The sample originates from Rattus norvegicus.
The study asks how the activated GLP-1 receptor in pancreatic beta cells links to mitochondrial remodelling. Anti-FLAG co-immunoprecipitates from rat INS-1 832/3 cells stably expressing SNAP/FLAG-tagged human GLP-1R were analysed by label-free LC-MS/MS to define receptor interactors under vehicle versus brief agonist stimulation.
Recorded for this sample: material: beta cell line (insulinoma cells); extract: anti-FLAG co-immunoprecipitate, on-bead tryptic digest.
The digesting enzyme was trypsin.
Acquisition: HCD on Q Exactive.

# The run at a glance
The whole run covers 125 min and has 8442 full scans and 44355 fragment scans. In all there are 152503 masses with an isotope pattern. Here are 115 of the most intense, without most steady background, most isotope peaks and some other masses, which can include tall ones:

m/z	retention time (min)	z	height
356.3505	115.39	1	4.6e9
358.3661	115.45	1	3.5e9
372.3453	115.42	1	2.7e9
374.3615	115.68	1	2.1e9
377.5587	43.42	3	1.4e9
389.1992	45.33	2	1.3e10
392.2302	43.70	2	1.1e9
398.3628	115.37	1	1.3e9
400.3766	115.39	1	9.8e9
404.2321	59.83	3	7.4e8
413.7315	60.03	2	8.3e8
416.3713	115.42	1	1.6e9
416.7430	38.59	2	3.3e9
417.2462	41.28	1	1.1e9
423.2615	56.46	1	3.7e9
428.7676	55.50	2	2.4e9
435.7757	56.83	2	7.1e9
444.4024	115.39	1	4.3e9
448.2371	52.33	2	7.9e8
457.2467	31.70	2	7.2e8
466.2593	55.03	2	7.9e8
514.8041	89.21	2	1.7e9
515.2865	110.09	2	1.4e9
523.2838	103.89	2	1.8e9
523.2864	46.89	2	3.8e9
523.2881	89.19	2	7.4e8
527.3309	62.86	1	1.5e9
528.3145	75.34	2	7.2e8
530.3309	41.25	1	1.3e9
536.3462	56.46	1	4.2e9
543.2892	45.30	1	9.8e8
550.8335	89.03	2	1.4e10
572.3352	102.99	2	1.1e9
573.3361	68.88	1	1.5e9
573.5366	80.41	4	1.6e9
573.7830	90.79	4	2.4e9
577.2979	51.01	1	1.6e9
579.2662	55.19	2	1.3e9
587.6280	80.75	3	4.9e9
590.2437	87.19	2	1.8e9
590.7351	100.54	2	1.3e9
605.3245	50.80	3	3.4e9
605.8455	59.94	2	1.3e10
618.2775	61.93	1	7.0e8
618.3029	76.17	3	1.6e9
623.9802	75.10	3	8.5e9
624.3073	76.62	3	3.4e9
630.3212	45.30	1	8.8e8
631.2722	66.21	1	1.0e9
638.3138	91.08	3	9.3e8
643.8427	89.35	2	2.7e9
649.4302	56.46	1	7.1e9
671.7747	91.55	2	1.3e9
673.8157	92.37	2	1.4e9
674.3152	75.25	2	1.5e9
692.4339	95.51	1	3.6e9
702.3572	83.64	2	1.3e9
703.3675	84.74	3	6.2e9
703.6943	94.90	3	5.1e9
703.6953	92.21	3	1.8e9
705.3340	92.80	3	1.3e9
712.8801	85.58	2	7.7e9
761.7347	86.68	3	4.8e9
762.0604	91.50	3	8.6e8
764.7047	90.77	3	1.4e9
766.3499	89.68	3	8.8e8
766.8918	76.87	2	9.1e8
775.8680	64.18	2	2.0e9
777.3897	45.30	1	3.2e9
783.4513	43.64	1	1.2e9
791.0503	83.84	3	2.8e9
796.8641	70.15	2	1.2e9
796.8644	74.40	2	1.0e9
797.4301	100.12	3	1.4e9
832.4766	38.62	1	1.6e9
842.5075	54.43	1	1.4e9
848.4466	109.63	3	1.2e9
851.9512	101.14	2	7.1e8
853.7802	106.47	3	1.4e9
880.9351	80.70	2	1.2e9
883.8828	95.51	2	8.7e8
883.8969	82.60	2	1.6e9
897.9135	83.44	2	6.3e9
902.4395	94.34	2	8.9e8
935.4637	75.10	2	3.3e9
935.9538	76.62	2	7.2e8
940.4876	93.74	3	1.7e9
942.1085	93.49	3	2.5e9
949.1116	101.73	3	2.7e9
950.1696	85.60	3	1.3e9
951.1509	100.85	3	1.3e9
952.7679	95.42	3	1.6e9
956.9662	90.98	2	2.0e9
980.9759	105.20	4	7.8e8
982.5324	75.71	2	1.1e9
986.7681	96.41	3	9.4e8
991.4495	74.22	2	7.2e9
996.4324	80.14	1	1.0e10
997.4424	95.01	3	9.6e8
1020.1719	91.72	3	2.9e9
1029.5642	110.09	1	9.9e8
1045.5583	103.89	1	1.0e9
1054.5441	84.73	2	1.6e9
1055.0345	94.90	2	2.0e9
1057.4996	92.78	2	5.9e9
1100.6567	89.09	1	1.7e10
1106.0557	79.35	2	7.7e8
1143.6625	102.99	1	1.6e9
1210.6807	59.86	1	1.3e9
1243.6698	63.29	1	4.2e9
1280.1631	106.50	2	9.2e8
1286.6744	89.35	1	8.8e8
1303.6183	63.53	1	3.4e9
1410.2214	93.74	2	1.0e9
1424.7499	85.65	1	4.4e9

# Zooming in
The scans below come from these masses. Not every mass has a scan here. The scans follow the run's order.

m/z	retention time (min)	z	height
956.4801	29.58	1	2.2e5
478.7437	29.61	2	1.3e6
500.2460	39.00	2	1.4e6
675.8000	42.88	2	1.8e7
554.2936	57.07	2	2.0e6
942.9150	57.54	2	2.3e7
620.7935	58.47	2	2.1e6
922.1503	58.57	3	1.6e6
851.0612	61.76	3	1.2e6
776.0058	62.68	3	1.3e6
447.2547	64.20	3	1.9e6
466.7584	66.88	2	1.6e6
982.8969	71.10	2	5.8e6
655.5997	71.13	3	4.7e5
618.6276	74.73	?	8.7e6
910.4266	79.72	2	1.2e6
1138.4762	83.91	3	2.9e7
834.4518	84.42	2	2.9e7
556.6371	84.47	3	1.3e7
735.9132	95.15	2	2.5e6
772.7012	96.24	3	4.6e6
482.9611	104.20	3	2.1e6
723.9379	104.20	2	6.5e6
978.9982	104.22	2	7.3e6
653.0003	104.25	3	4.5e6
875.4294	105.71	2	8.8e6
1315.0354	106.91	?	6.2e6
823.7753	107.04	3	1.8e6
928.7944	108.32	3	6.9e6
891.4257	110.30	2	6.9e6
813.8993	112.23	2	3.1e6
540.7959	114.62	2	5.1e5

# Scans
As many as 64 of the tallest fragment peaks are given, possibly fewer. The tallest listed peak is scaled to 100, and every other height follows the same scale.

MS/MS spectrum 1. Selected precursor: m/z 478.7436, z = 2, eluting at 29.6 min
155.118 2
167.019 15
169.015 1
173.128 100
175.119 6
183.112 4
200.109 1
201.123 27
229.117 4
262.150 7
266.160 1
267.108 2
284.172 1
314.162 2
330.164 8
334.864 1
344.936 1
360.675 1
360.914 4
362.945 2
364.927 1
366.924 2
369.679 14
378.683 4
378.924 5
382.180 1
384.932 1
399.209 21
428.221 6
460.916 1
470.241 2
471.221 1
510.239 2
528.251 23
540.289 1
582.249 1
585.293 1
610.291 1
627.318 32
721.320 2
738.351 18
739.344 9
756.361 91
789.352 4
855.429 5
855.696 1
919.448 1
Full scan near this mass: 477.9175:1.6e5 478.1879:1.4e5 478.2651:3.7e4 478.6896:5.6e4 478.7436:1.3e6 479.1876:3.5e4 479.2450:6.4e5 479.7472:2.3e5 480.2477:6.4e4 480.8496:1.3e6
Interpreted peaks:
* 173.13 = a2
* 175.12 = y1
* 183.11 = b2-18
* 201.12 = b2
* 229.12 = int VE
* 262.15 = y2
* 267.11 = int EH
* 314.16 = y5^2
* 330.16 = b3
* 369.68 = y6-18^2
* 378.68 = y6^2
* 382.18 = y3-17
* 399.21 = y3
* 428.22 = y7^2
* 510.24 = y4-18
* 528.25 = y4
* 610.29 = y5-17
* 627.32 = y5
* 738.35 = y6-18
* 756.36 = y6
* 855.43 = y7
Possible peptides:
#1 TVEVEHSR 99%

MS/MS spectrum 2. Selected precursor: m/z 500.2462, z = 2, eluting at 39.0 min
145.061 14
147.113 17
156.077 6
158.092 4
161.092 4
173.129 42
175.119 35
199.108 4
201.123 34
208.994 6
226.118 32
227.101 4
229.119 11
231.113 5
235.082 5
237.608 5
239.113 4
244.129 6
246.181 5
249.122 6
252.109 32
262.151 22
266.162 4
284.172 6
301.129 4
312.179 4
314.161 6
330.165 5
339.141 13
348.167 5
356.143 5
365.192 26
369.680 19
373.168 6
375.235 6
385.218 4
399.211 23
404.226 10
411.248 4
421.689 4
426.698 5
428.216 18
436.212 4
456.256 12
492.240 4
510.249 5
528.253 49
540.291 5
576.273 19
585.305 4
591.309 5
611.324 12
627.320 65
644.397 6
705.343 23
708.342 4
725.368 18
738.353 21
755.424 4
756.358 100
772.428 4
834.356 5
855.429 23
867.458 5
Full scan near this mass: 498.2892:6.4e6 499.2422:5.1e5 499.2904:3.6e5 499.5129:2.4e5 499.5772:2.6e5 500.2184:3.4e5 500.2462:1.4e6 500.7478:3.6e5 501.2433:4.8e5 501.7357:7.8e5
Against scan 1, this peptide measures about 43.01 Da heavier. The peaks in common include that scan's y2, y3, y4, y5, y5^2, y6, y7 and y7^2. Shifted by that mass: scan 1's b2 to 244.13, b3 to 373.17.
Interpreted peaks:
* 145.06 = b1
* 158.09 = y1-17
* 175.12 = y1
* 201.12 = int VE-28
* 226.12 = b2-18
* 229.12 = int VE
* 244.13 = b2
* 262.15 = y2
* 314.16 = y5^2
* 369.68 = b6^2
* 373.17 = b3
* 399.21 = y3
* 428.22 = y7^2
* 510.25 = y4-18
* 528.25 = y4
* 627.32 = y5
* 738.35 = b6
* 756.36 = y6
* 855.43 = y7
Possible peptides:
#1 [+43.0058]-TVEVEHSR 90%

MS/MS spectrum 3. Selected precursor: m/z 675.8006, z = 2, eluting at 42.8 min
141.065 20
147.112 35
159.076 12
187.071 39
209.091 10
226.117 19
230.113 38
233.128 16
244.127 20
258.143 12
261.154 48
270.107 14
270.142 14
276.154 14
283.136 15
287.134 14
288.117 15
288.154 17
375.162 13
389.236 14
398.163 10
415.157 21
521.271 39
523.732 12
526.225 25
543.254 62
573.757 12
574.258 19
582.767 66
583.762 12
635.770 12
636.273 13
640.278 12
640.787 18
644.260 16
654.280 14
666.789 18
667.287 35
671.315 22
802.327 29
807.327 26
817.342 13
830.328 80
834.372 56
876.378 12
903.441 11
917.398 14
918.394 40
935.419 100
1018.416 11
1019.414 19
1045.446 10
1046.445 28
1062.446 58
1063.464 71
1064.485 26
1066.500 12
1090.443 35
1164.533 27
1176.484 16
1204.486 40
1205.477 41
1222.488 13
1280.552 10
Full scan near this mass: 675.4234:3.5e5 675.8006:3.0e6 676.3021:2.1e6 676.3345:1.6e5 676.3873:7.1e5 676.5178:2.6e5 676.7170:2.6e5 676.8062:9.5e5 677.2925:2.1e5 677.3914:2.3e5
Interpreted peaks: no assignments
Possible peptides: unassigned

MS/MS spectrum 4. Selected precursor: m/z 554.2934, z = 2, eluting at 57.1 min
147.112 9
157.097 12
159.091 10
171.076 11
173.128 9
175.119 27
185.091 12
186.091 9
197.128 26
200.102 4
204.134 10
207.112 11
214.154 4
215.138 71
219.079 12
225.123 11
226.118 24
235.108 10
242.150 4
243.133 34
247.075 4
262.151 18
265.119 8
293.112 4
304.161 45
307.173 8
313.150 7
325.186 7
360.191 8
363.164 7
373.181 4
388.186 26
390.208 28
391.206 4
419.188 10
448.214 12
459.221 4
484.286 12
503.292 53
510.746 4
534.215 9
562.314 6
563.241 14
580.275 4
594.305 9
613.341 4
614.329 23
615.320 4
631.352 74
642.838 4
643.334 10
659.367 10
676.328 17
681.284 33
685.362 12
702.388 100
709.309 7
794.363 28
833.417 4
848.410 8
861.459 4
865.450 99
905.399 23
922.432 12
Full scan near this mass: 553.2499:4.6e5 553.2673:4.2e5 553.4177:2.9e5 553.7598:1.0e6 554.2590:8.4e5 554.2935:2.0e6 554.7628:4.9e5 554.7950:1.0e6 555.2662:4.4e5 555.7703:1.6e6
Interpreted peaks:
* 175.12 = y1
* 200.10 = int AQ
* 207.11 = int YA-28
* 214.15 = int QL-28
* 215.14 = a2
* 225.12 = b2-18
* 235.11 = int YA
* 242.15 = int QL
* 243.13 = b2
* 262.15 = y2
* 307.17 = y5-18^2
* 363.16 = int YAQ
* 373.18 = y3-17
* 388.19 = b3-18
* 390.21 = y3
* 459.22 = b4-18
* 503.29 = y4
* 613.34 = y5-18
* 614.33 = y5-17
* 631.35 = y5
* 685.36 = y6-17
* 702.39 = y6
* 865.45 = y7
Possible peptides:
#1 ELYAQLQSR 99%
Likely also present: SPQIFDDER [z=2] - b2 185.09, y2 304.16, b3 313.15, y3 419.19, y4 534.22, y5 681.28, y6 794.36

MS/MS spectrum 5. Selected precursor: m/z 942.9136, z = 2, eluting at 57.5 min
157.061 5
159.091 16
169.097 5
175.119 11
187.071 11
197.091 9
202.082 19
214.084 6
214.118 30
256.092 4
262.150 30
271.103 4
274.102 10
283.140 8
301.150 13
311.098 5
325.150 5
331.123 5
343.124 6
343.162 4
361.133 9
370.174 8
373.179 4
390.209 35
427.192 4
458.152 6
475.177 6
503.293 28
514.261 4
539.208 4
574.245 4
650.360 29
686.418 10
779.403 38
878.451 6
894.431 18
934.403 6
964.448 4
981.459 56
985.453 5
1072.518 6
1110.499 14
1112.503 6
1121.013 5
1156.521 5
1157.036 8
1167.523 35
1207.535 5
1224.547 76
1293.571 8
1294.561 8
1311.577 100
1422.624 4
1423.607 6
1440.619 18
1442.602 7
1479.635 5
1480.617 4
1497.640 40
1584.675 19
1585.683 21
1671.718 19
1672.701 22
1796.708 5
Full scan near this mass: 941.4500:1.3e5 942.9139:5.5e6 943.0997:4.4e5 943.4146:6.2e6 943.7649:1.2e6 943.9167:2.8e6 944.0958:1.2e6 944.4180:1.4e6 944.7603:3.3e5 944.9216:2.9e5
Interpreted peaks:
* 175.12 = y1
* 187.07 = int GE
* 197.09 = b2-17
* 202.08 = int NS
* 214.12 = b2
* 256.09 = int SGE-18
* 262.15 = y2
* 274.10 = int SGE
* 283.14 = b3-18
* 301.15 = b3
* 331.12 = int GESG
* 361.13 = int SSGE
* 370.17 = b4-18
* 373.18 = y3-17
* 390.21 = y3
* 427.19 = b5-18
* 503.29 = y4
* 574.25 = b6
* 650.36 = y5
* 779.40 = y6
* 894.43 = y7
* 934.40 = precursor-17^2
* 981.46 = y8
* 1110.50 = y9
* 1167.52 = y10
* 1224.55 = y11
* 1293.57 = y12-18
* 1294.56 = y12-17
* 1311.58 = y12
* 1440.62 = y13
* 1479.64 = y14-18
* 1480.62 = y14-17
* 1497.64 = y14
* 1584.68 = y15
* 1585.68 = y15+i
* 1671.72 = y16
Possible peptides:
#1 VNSSGESGGESDEFLQSR 99%

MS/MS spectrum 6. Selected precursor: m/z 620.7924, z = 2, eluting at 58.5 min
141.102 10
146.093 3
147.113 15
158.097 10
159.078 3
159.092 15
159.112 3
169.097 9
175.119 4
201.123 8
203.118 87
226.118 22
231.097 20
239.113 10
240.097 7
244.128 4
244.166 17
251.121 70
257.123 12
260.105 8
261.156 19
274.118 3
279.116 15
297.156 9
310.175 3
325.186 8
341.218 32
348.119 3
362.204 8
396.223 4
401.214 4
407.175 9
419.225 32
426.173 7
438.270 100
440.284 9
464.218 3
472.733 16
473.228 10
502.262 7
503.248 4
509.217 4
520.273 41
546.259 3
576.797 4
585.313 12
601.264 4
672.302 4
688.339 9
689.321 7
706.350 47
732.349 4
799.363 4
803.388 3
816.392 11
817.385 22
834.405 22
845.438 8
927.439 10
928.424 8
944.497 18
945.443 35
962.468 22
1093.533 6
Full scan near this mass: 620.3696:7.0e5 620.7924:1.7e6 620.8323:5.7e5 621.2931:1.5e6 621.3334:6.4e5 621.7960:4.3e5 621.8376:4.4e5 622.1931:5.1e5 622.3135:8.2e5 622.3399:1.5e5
Interpreted peaks:
* 147.11 = y1
* 159.08 = int TG
* 159.09 = W immonium
* 244.13 = y2-17
* 251.12 = a2
* 257.12 = int QQ
* 260.11 = int MQ
* 261.16 = y2
* 279.12 = b2
* 362.20 = y3
* 401.21 = y4-18
* 407.18 = b3
* 419.23 = y4
* 472.73 = y8-18^2
* 473.23 = y8-17^2
* 502.26 = y5-18
* 503.25 = y5-17
* 520.27 = y5
* 688.34 = y6-18
* 689.32 = y6-17
* 706.35 = y6
* 816.39 = y7-18
* 817.39 = y7-17
* 834.41 = y7
* 945.44 = y8-17
* 962.47 = y8
Possible peptides:
#1 FMQQWTGTNK 99%

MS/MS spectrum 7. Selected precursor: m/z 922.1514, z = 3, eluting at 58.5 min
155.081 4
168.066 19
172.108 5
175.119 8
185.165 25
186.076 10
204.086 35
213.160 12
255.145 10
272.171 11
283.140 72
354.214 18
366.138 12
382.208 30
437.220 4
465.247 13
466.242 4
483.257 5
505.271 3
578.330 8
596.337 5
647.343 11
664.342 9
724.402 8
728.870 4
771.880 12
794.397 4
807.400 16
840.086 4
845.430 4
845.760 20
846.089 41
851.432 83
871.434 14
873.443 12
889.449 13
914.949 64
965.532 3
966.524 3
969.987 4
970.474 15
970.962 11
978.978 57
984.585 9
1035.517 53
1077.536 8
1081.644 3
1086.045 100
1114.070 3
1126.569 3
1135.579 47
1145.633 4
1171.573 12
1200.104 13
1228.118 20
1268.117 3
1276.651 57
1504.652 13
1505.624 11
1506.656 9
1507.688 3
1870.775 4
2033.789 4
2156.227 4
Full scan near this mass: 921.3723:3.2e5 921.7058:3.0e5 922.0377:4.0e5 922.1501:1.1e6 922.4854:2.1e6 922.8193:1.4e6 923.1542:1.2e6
Interpreted peaks:
* 155.08 = int PG
* 175.12 = y1
* 185.17 = a2
* 213.16 = b2
* 283.14 = int PGQ
* 382.21 = int PGQV
* 437.22 = y8^2
* 483.26 = int PGQVT
* 505.27 = y4
* 596.34 = int PGQVTL
* 647.34 = y6
* 664.34 = y12^2
* 771.88 = y14^2
* 807.40 = y15^2
* 851.43 = y24^3
* 871.43 = y16^2
* 873.44 = y8
* 914.95 = y17^2
* 978.98 = y18^2
* 1035.52 = y19^2
* 1077.54 = y20-17^2
* 1086.05 = y20^2
* 1126.57 = y21-18^2
* 1135.58 = y21^2
* 1171.57 = y11
* 1228.12 = y23^2
* 1268.12 = y24-17^2
* 1276.65 = y24^2
Possible peptides:
#1 VLPGQVTLQSQASQRPSNPEAATTQR 99%

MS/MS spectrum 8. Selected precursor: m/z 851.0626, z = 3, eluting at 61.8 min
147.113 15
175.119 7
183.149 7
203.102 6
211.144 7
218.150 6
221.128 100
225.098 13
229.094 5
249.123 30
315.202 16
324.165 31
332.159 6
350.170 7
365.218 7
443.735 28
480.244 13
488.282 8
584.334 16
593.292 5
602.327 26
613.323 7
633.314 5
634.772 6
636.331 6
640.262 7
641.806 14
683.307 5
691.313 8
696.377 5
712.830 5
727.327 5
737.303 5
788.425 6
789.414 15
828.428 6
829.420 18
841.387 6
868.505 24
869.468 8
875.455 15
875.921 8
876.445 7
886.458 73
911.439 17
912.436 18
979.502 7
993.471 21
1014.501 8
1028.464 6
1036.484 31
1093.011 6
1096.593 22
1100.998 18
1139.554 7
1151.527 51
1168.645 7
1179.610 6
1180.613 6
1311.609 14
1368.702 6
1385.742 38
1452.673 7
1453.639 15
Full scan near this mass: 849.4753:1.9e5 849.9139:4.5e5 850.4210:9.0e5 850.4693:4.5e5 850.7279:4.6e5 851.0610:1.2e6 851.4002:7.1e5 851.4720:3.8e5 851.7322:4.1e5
Interpreted peaks: no assignments
Possible peptides: no peptide assigned

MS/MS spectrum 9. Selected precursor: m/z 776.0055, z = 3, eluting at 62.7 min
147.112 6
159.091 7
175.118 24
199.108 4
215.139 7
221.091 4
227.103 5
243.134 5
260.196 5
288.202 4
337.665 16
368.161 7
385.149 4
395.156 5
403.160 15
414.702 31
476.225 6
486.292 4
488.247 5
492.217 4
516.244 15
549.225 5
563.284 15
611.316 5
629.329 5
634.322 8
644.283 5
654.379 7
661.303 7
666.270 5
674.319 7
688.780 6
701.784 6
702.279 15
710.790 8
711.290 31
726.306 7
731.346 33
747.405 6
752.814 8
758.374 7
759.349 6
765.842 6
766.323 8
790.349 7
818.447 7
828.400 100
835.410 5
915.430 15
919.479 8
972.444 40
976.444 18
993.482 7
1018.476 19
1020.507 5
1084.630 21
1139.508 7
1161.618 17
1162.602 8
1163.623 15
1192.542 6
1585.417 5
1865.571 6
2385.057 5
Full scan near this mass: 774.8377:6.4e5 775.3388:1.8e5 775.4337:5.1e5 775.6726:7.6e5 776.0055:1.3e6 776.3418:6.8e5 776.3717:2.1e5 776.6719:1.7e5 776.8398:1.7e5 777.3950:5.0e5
Interpreted peaks:
* 159.09 = W immonium
* 175.12 = y1
* 199.11 = int PT
* 221.09 = int GY
* 337.67 = y5^2
* 368.16 = b4-18
* 385.15 = int TWD-18
* 395.16 = int SSGY
* 403.16 = int TWD
* 414.70 = y7^2
* 476.23 = y3
* 674.32 = y5
* 726.31 = b8-17
* 731.35 = y6
* 828.40 = y7
* 915.43 = y8
* 972.44 = y9
* 1192.54 = y11
Possible peptides:
#1 AAENNSGVESSSGYGSPGPTWDR via the M+1 peak 85%

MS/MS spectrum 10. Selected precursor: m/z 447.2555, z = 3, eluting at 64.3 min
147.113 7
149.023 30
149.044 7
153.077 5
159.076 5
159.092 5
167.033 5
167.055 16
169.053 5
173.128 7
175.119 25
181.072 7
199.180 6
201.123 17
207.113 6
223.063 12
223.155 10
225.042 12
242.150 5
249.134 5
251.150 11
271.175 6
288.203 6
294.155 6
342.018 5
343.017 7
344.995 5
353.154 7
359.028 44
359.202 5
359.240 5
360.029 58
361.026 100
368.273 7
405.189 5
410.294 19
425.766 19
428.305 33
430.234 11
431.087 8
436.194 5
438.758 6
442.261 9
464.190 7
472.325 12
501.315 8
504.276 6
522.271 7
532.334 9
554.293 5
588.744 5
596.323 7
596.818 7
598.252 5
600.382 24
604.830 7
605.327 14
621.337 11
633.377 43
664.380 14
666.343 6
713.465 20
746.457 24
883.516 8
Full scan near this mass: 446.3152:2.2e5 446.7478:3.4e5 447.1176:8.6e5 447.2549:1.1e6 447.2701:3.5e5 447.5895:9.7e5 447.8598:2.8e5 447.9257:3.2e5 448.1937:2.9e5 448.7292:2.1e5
Interpreted peaks:
* 175.12 = y1
* 242.15 = b2
* 271.18 = y2-17
* 288.20 = y2
* 442.26 = y7^2
* 532.33 = y4
* 604.83 = y10-18^2
* 605.33 = y10-17^2
* 633.38 = y5
* 746.46 = y6
* 883.52 = y7
Possible peptides:
#1 LQTNHITMLLR 99%

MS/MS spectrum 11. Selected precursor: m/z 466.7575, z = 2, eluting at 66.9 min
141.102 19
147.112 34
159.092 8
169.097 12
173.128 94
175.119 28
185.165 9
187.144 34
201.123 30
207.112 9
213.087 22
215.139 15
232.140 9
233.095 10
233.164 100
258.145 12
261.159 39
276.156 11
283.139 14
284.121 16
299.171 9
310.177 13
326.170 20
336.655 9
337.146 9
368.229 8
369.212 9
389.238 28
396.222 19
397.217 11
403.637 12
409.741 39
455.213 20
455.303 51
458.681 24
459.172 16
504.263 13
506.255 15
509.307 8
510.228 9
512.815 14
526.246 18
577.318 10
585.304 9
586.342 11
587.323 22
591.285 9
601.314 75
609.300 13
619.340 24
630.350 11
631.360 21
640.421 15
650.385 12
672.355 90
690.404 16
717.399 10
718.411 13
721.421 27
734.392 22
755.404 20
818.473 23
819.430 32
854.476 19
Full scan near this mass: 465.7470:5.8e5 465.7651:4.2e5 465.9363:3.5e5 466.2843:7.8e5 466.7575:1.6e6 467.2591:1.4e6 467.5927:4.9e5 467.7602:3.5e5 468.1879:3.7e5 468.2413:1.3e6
Interpreted peaks:
* 147.11 = y1
* 233.16 = a2
* 258.15 = y2-18
* 261.16 = b2
* 276.16 = y2
* 284.12 = int APD
* 326.17 = int PDL
* 389.24 = y3
* 455.21 = int PDLE
* 504.26 = y4
* 601.31 = y5
* 672.36 = y6
* 819.43 = y7
Possible peptides:
#1 LFAPDLEK 99%

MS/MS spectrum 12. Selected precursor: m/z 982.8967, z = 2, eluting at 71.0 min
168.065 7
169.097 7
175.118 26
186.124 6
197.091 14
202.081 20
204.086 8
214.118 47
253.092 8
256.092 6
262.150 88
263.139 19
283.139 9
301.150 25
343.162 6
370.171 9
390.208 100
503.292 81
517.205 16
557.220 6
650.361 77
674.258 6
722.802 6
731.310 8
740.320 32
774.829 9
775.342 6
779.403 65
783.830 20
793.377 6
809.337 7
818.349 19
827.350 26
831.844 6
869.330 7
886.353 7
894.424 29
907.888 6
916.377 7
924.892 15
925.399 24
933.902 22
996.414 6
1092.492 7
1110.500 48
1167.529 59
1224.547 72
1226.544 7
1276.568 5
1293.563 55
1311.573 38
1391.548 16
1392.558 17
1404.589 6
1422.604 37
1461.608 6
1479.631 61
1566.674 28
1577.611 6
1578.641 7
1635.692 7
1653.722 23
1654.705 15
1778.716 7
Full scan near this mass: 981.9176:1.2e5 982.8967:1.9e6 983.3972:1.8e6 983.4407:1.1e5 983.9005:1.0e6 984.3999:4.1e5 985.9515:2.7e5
Compared with scan 5, this peptide measures about 79.97 Da heavier. The peaks in common include scan 5's y3, y4, y5, y6, y7, y9, y10 and y11. Moved by the same mass: scan 5's y12 to 1391.55, y14 to 1577.61.
Interpreted peaks:
* 175.12 = y1
* 186.12 = a2
* 197.09 = b2-17
* 202.08 = int NS
* 214.12 = b2
* 262.15 = y2
* 283.14 = b3-18
* 301.15 = b3
* 370.17 = b4-18
* 390.21 = y3
* 503.29 = y4
* 557.22 = b6-17
* 650.36 = y5
* 740.32 = y14-98^2
* 779.40 = y6
* 783.83 = y15-98^2
* 827.35 = y16-98^2
* 886.35 = b10-98
* 894.42 = y7
* 933.90 = precursor-98^2
* 1092.49 = y9-18
* 1110.50 = y9
* 1167.53 = y10
* 1224.55 = y11
* 1293.56 = y12-98
* 1391.55 = y12
* 1392.56 = y12+i
* 1422.60 = y13-98
* 1479.63 = y14-98
* 1566.67 = y15-98
* 1577.61 = y14
Possible peptides:
#1 VNSSGES[+79.9663]GGESDEFLQSR 98%

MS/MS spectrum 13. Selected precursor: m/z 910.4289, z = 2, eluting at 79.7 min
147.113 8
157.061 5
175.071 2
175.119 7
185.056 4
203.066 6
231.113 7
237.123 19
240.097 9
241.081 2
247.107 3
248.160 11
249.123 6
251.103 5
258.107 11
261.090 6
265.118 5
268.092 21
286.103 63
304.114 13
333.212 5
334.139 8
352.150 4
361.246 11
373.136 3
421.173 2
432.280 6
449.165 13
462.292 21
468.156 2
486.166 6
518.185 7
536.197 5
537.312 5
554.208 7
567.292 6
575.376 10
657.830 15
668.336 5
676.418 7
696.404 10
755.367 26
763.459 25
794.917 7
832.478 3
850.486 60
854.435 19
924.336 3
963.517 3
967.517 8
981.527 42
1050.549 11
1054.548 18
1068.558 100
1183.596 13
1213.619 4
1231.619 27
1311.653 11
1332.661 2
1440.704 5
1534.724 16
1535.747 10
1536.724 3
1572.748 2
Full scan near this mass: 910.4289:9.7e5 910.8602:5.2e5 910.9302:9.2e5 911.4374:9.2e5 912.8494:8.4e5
Interpreted peaks:
* 175.12 = y1
* 231.11 = b2-18
* 249.12 = b2
* 567.29 = y4
* 668.34 = y5
* 755.37 = y6
* 854.44 = y7
* 967.52 = y8
* 1054.55 = y9
* 1183.60 = y10
* 1311.65 = y11
* 1440.70 = y12
Possible peptides:
#1 FTMEQESLVSTYTQR 99%

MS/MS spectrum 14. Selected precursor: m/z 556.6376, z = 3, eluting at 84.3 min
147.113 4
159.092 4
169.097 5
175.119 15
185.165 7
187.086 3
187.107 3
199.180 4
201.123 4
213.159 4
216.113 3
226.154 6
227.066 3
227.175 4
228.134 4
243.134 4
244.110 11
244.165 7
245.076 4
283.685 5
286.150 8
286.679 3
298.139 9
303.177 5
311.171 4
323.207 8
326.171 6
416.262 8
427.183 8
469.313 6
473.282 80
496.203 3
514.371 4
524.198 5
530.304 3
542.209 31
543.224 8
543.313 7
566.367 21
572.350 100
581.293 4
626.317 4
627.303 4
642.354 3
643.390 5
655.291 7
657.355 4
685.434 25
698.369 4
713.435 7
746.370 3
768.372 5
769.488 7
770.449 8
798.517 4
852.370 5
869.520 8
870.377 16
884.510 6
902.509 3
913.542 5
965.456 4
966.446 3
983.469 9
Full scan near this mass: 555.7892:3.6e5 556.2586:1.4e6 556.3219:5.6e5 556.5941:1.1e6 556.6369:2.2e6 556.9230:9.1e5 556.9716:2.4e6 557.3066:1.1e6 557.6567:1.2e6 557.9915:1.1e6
Interpreted peaks:
* 169.10 = int PA
* 175.12 = y1
* 185.17 = int IV-28
* 199.18 = int LI-28
* 201.12 = b2
* 213.16 = int IV
* 227.07 = int ED-18
* 227.18 = int LI
* 245.08 = int ED
* 286.15 = y2-17
* 286.68 = y5^2
* 298.14 = int PAE
* 303.18 = y2
* 311.17 = b3-18
* 416.26 = y3
* 427.18 = int PAEE
* 473.28 = y4
* 542.21 = int PAEED
* 572.35 = y5
* 626.32 = b6
* 655.29 = int PAEEDL
* 685.43 = y6
* 798.52 = y7
* 852.37 = b8-18
* 870.38 = b8
* 913.54 = y8
* 965.46 = b9-18
* 966.45 = b9-17
* 983.47 = b9
Possible peptides:
#1 LSQPAEEDLIVGLQR 99%

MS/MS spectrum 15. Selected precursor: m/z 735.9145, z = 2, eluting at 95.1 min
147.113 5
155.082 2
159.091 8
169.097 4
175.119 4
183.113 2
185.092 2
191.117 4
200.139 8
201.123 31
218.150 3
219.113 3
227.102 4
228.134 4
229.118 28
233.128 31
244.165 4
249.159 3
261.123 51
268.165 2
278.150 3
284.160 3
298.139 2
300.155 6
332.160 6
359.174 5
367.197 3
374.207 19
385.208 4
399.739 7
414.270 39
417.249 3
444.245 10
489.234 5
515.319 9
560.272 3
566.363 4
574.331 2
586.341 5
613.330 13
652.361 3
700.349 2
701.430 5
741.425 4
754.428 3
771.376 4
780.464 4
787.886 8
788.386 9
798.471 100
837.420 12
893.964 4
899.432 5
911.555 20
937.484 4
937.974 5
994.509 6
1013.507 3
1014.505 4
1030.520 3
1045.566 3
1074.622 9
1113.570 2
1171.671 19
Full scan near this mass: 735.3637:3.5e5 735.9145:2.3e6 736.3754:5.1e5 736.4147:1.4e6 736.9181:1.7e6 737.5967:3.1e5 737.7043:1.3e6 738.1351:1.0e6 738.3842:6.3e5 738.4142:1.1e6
Interpreted peaks:
* 147.11 = y1
* 155.08 = int PG
* 169.10 = int AP
* 185.09 = int PS
* 201.12 = a2
* 229.12 = b2
* 233.13 = int PY-28
* 261.12 = int PY
* 268.17 = int PGL
* 284.16 = int PSV
* 300.16 = b3
* 332.16 = int APY
* 374.21 = int PYL
* 385.21 = int PSVT
* 399.74 = y8^2
* 414.27 = y4
* 515.32 = y5
* 560.27 = b5
* 586.34 = y11^2
* 780.46 = y8-18
* 798.47 = y8
* 911.56 = y9
* 1074.62 = y10
* 1171.67 = y11
Possible peptides:
#1 DLAPYLPSVTPGLK 99%

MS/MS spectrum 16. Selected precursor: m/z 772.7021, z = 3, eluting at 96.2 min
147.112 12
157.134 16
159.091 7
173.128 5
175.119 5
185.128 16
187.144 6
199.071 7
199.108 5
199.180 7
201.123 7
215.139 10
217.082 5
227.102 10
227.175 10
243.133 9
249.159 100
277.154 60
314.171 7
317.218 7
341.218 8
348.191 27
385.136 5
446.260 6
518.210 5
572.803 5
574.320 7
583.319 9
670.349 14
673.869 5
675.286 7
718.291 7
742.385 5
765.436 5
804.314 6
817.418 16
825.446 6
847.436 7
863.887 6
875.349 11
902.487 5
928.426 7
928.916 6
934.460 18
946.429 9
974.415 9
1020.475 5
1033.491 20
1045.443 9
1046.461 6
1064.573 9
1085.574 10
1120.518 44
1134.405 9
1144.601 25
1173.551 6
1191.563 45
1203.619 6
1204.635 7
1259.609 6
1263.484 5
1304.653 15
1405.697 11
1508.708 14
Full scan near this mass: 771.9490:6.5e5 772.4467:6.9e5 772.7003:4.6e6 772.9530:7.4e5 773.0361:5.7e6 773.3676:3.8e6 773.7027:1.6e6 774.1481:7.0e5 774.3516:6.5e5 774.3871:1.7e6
Interpreted peaks:
* 147.11 = y1
* 157.13 = int LA-28
* 185.13 = int LA
* 187.14 = int TL-28
* 199.07 = int ES-18
* 215.14 = int TL
* 217.08 = int ES
* 243.13 = int LE
* 249.16 = a2
* 277.15 = b2
* 314.17 = int ALE
* 317.22 = y3
* 348.19 = b3
* 446.26 = y4
* 583.32 = y5
* 670.35 = y6
* 817.42 = y7
* 863.89 = y16^2
* 1020.48 = y19^2
* 1033.49 = y9
* 1120.52 = y10
* 1173.55 = y11-18
* 1191.56 = y11
* 1304.65 = y12
* 1405.70 = y13
* 1508.71 = y14
Possible peptides:
#1 YLALESMCTLASSEFSHEAVK 99%

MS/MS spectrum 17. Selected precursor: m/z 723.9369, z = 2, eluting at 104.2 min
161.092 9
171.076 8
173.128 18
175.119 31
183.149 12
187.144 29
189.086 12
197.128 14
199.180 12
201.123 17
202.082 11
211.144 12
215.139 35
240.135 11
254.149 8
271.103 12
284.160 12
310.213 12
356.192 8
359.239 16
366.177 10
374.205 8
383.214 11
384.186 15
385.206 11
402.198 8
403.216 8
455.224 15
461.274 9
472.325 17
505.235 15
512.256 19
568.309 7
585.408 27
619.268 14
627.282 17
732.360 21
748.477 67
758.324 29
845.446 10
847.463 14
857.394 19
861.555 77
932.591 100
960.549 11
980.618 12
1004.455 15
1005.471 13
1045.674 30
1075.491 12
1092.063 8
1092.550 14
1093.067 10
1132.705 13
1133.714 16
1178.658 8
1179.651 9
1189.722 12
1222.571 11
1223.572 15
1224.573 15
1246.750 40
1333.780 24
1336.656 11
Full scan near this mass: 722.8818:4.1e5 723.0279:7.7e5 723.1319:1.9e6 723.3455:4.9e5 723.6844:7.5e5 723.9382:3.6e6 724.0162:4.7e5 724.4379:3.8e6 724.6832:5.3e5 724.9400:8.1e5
Interpreted peaks:
* 173.13 = a2
* 175.12 = y1
* 201.12 = b2
* 202.08 = int SGG
* 240.14 = b3-18
* 359.24 = y3
* 374.21 = a5
* 384.19 = b5-18
* 402.20 = b5
* 461.27 = int LALY
* 472.33 = y4
* 568.31 = b7-18
* 585.41 = y5
* 748.48 = y6
* 861.56 = y7
* 932.59 = y8
* 1045.67 = y9
* 1132.71 = y10
* 1133.71 = y10+i
* 1189.72 = y11
* 1246.75 = y12
* 1333.78 = y13
Possible peptides:
#1 ISGGSLALYLLALR 99%

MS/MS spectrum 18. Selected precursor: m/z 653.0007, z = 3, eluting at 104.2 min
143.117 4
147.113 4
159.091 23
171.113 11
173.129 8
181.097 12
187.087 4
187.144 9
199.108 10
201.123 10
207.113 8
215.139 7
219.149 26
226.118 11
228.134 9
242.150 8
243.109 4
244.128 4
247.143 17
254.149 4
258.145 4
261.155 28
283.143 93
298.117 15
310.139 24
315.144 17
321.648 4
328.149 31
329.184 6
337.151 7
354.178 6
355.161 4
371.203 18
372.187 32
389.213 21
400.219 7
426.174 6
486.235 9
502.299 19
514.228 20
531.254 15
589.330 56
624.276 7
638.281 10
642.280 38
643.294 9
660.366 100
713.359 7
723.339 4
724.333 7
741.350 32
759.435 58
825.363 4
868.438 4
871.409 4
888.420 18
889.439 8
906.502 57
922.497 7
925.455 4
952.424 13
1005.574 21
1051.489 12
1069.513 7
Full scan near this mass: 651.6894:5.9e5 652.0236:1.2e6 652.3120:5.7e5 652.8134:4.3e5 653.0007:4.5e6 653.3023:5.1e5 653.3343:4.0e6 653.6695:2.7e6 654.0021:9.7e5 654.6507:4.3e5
Interpreted peaks:
* 143.12 = int VA-28
* 147.11 = y1
* 159.09 = W immonium
* 171.11 = int VA
* 173.13 = int SL-28
* 181.10 = int PT-18
* 199.11 = int PT
* 201.12 = int SL
* 219.15 = int VF-28
* 228.13 = int QV
* 242.15 = int LQ
* 243.11 = int QN
* 244.13 = y2-17
* 247.14 = int VF
* 258.15 = int VAS
* 261.16 = y2
* 283.14 = a2
* 310.14 = int PTE-18
* 315.14 = int WQ
* 328.15 = int PTE
* 329.18 = int SLQ
* 371.20 = y3-18
* 372.19 = y3-17
* 389.21 = y3
* 400.22 = int ASLQ
* 502.30 = y4
* 514.23 = int PTEW
* 589.33 = y5
* 638.28 = b5
* 660.37 = y6
* 759.44 = y7
* 906.50 = y8
* 952.42 = b7
* 1005.57 = y9
* 1051.49 = b8
Possible peptides:
#1 FYPTEWQVFVASLQNK 99%

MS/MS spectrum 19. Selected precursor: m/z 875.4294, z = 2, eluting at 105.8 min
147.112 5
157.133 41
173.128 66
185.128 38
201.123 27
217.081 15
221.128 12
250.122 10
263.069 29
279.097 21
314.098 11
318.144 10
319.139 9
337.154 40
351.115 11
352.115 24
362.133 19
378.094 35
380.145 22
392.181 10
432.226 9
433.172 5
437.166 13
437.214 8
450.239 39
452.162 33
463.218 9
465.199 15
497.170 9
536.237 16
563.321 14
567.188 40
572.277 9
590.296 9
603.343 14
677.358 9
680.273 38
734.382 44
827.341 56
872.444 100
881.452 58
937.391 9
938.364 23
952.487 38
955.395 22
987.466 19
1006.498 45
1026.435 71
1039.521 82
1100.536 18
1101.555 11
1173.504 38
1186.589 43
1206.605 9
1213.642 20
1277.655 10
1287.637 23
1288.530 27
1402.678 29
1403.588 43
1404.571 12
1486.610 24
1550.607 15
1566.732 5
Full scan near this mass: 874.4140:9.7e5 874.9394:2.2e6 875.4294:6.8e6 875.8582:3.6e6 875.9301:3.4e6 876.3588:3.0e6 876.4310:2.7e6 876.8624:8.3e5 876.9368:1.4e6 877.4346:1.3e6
Interpreted peaks:
* 147.11 = y1
* 157.13 = a2
* 185.13 = b2
* 250.12 = y2
* 319.14 = y3-18
* 337.15 = y3
* 362.13 = int YDT-18
* 380.15 = int YDT
* 392.18 = int LYD
* 432.23 = y4-18
* 450.24 = y4
* 463.22 = b4
* 563.32 = y5
* 677.36 = y6
* 734.38 = y7
* 881.45 = y8
* 952.49 = y9
* 1039.52 = y10
* 1186.59 = y11
* 1287.64 = y12
Possible peptides:
#1 ALYDTFSAFGNILSCK 99%

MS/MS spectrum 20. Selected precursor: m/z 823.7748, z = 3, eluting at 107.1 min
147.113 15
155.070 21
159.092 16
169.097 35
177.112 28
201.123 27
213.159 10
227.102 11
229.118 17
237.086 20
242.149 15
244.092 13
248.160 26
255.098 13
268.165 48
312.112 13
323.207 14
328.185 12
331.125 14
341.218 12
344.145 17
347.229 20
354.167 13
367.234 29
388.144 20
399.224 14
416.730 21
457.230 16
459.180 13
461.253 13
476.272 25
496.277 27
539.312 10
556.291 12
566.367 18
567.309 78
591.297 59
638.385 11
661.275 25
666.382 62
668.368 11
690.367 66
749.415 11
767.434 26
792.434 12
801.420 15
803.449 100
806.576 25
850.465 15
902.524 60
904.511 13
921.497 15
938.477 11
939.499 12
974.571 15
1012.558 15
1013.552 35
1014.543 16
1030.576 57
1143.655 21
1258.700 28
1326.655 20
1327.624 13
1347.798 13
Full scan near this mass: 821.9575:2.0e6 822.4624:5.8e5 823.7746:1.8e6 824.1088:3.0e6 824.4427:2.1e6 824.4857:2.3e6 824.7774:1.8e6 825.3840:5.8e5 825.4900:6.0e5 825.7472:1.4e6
Interpreted peaks:
* 147.11 = y1
* 169.10 = b2
* 201.12 = int VT
* 213.16 = int VL
* 229.12 = int VE
* 242.15 = int IQ
* 244.09 = int QD
* 248.16 = y2
* 268.17 = b3
* 328.19 = int VVE
* 331.13 = int SQD
* 341.22 = int IQV
* 344.15 = int VDE
* 347.23 = y3
* 367.23 = b4
* 388.14 = int GSQD
* 399.22 = int AVVE
* 457.23 = int LVDE
* 476.27 = y4
* 496.28 = b5
* 567.31 = b6
* 591.30 = y5
* 638.39 = a7
* 666.38 = b7
* 690.37 = y6
* 749.42 = b8-18
* 767.43 = b8
* 801.42 = y15^2
* 803.45 = y7
* 850.47 = b9-18
* 902.52 = y8
* 921.50 = b10-18
* 1012.56 = y9-18
* 1013.55 = y9-17
* 1030.58 = y9
* 1143.66 = y10
* 1258.70 = y11
* 1326.66 = b14
Possible peptides:
#1 PAVVEAVTTAGSQDIQVLVDEVTK 99%

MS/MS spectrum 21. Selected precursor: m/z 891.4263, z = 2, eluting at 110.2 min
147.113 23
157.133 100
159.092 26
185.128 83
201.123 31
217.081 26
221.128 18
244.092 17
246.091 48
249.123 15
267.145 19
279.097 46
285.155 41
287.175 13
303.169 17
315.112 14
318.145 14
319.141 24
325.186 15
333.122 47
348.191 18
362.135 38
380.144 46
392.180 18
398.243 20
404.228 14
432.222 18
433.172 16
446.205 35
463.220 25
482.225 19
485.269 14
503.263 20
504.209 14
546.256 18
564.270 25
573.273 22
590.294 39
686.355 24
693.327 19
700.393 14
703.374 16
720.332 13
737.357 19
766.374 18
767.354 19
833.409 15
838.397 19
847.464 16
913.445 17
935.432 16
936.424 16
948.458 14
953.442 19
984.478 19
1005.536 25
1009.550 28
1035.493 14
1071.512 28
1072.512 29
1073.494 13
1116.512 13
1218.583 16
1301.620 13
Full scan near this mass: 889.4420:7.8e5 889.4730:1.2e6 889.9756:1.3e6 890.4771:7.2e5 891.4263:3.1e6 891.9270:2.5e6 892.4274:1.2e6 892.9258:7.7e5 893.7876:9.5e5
Relative to scan 19, the neutral mass is about 31.99 Da heavier. The peaks in common include scan 19's b2, b4 and y1. Moved by the same mass: scan 19's y4 to 482.23, y7 to 766.37, y8 to 913.45, y9 to 984.48, y10 to 1071.51.
Interpreted peaks:
* 147.11 = y1
* 157.13 = a2
* 185.13 = b2
* 285.16 = int GNI
* 319.14 = int FGN
* 348.19 = b3
* 362.14 = int YDT-18
* 380.14 = int YDT
* 392.18 = int LYD
* 432.22 = int FGNI
* 463.22 = b4
* 482.23 = y4
* 546.26 = b5-18
* 564.27 = b5
* 693.33 = b6-18
* 766.37 = y7
* 913.45 = y8
* 984.48 = y9
* 1071.51 = y10
* 1072.51 = y10+i
* 1073.49 = b10
* 1218.58 = y11
* 1301.62 = y12-18
Possible peptides:
#1 ALYDTFSAFGNILSC[+31.9898]K 85%

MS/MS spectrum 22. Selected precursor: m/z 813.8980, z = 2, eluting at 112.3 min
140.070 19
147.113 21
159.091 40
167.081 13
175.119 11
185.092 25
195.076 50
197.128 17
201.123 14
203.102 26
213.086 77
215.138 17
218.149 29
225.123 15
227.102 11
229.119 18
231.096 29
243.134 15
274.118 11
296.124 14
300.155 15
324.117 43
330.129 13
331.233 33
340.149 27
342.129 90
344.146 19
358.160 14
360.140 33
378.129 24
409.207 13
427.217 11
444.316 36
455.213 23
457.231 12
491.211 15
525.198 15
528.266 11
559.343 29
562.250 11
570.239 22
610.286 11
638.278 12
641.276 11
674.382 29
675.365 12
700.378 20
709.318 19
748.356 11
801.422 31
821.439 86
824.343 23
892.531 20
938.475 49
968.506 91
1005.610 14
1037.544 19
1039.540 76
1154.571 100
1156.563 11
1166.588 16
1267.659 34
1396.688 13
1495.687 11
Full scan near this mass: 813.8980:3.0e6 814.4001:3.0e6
Interpreted peaks:
* 147.11 = y1
* 201.12 = y2-17
* 203.10 = a2
* 213.09 = b2-18
* 215.14 = int EL-28
* 218.15 = y2
* 225.12 = int EL-18
* 229.12 = int LD
* 231.10 = b2
* 243.13 = int EL
* 300.16 = int LDA
* 331.23 = y3
* 340.15 = int ELD-18
* 342.13 = b3-18
* 344.15 = int DDL
* 358.16 = int ELD
* 360.14 = b3
* 378.13 = int FDD
* 444.32 = y4
* 455.21 = b4-18
* 457.23 = int DDLL
* 491.21 = int FDDL
* 525.20 = int FFDD
* 559.34 = y5
* 570.24 = b5-18
* 641.28 = b6-18
* 821.44 = y7
* 968.51 = y8
* 1039.54 = y9
* 1154.57 = y10
* 1267.66 = y11
* 1396.69 = y12
Possible peptides:
#1 ETELDAFFDDLLAK 99%

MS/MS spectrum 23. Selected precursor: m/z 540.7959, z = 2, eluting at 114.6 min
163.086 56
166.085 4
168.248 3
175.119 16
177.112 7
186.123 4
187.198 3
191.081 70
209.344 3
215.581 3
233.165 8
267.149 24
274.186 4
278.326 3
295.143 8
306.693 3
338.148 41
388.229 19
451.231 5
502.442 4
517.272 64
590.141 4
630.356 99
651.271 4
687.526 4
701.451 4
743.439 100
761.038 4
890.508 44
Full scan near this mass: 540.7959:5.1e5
Interpreted peaks:
* 163.09 = a1
* 175.12 = y1
* 191.08 = b1
* 274.19 = y2
* 338.15 = b2
* 388.23 = y3
* 451.23 = b3
* 517.27 = y4
* 630.36 = y5
* 743.44 = y6
* 890.51 = y7
Possible peptides:
#1 [+43.0058]-FFLLENVR 90%

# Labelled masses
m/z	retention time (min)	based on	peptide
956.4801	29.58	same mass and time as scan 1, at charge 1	TVEVEHSR
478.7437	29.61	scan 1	TVEVEHSR
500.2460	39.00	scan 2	[+43.0058]-TVEVEHSR
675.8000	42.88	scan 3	no label
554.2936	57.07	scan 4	ELYAQLQSR
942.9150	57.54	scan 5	VNSSGESGGESDEFLQSR
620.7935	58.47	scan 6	FMQQWTGTNK
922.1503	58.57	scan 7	VLPGQVTLQSQASQRPSNPEAATTQR
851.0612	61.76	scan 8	no label
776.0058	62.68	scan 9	AAENNSGVESSSGYGSPGPTWDR via the M+1 peak
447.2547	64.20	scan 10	LQTNHITMLLR
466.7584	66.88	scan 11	LFAPDLEK
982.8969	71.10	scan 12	VNSSGES[+79.9663]GGESDEFLQSR
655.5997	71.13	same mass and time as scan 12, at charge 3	VNSSGES[+79.9663]GGESDEFLQSR
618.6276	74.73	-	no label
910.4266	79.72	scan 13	FTMEQESLVSTYTQR
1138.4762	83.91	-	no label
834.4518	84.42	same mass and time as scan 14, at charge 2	LSQPAEEDLIVGLQR
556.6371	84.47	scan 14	LSQPAEEDLIVGLQR
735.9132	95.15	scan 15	DLAPYLPSVTPGLK
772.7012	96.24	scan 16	YLALESMCTLASSEFSHEAVK
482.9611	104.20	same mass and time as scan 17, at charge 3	ISGGSLALYLLALR
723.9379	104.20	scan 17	ISGGSLALYLLALR
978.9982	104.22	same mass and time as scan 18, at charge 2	FYPTEWQVFVASLQNK
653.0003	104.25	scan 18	FYPTEWQVFVASLQNK
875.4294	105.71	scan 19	ALYDTFSAFGNILSCK
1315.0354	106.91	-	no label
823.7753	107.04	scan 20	PAVVEAVTTAGSQDIQVLVDEVTK
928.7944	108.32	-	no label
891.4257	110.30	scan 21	ALYDTFSAFGNILSC[+31.9898]K
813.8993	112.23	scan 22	ETELDAFFDDLLAK
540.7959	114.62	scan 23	[+43.0058]-FFLLENVR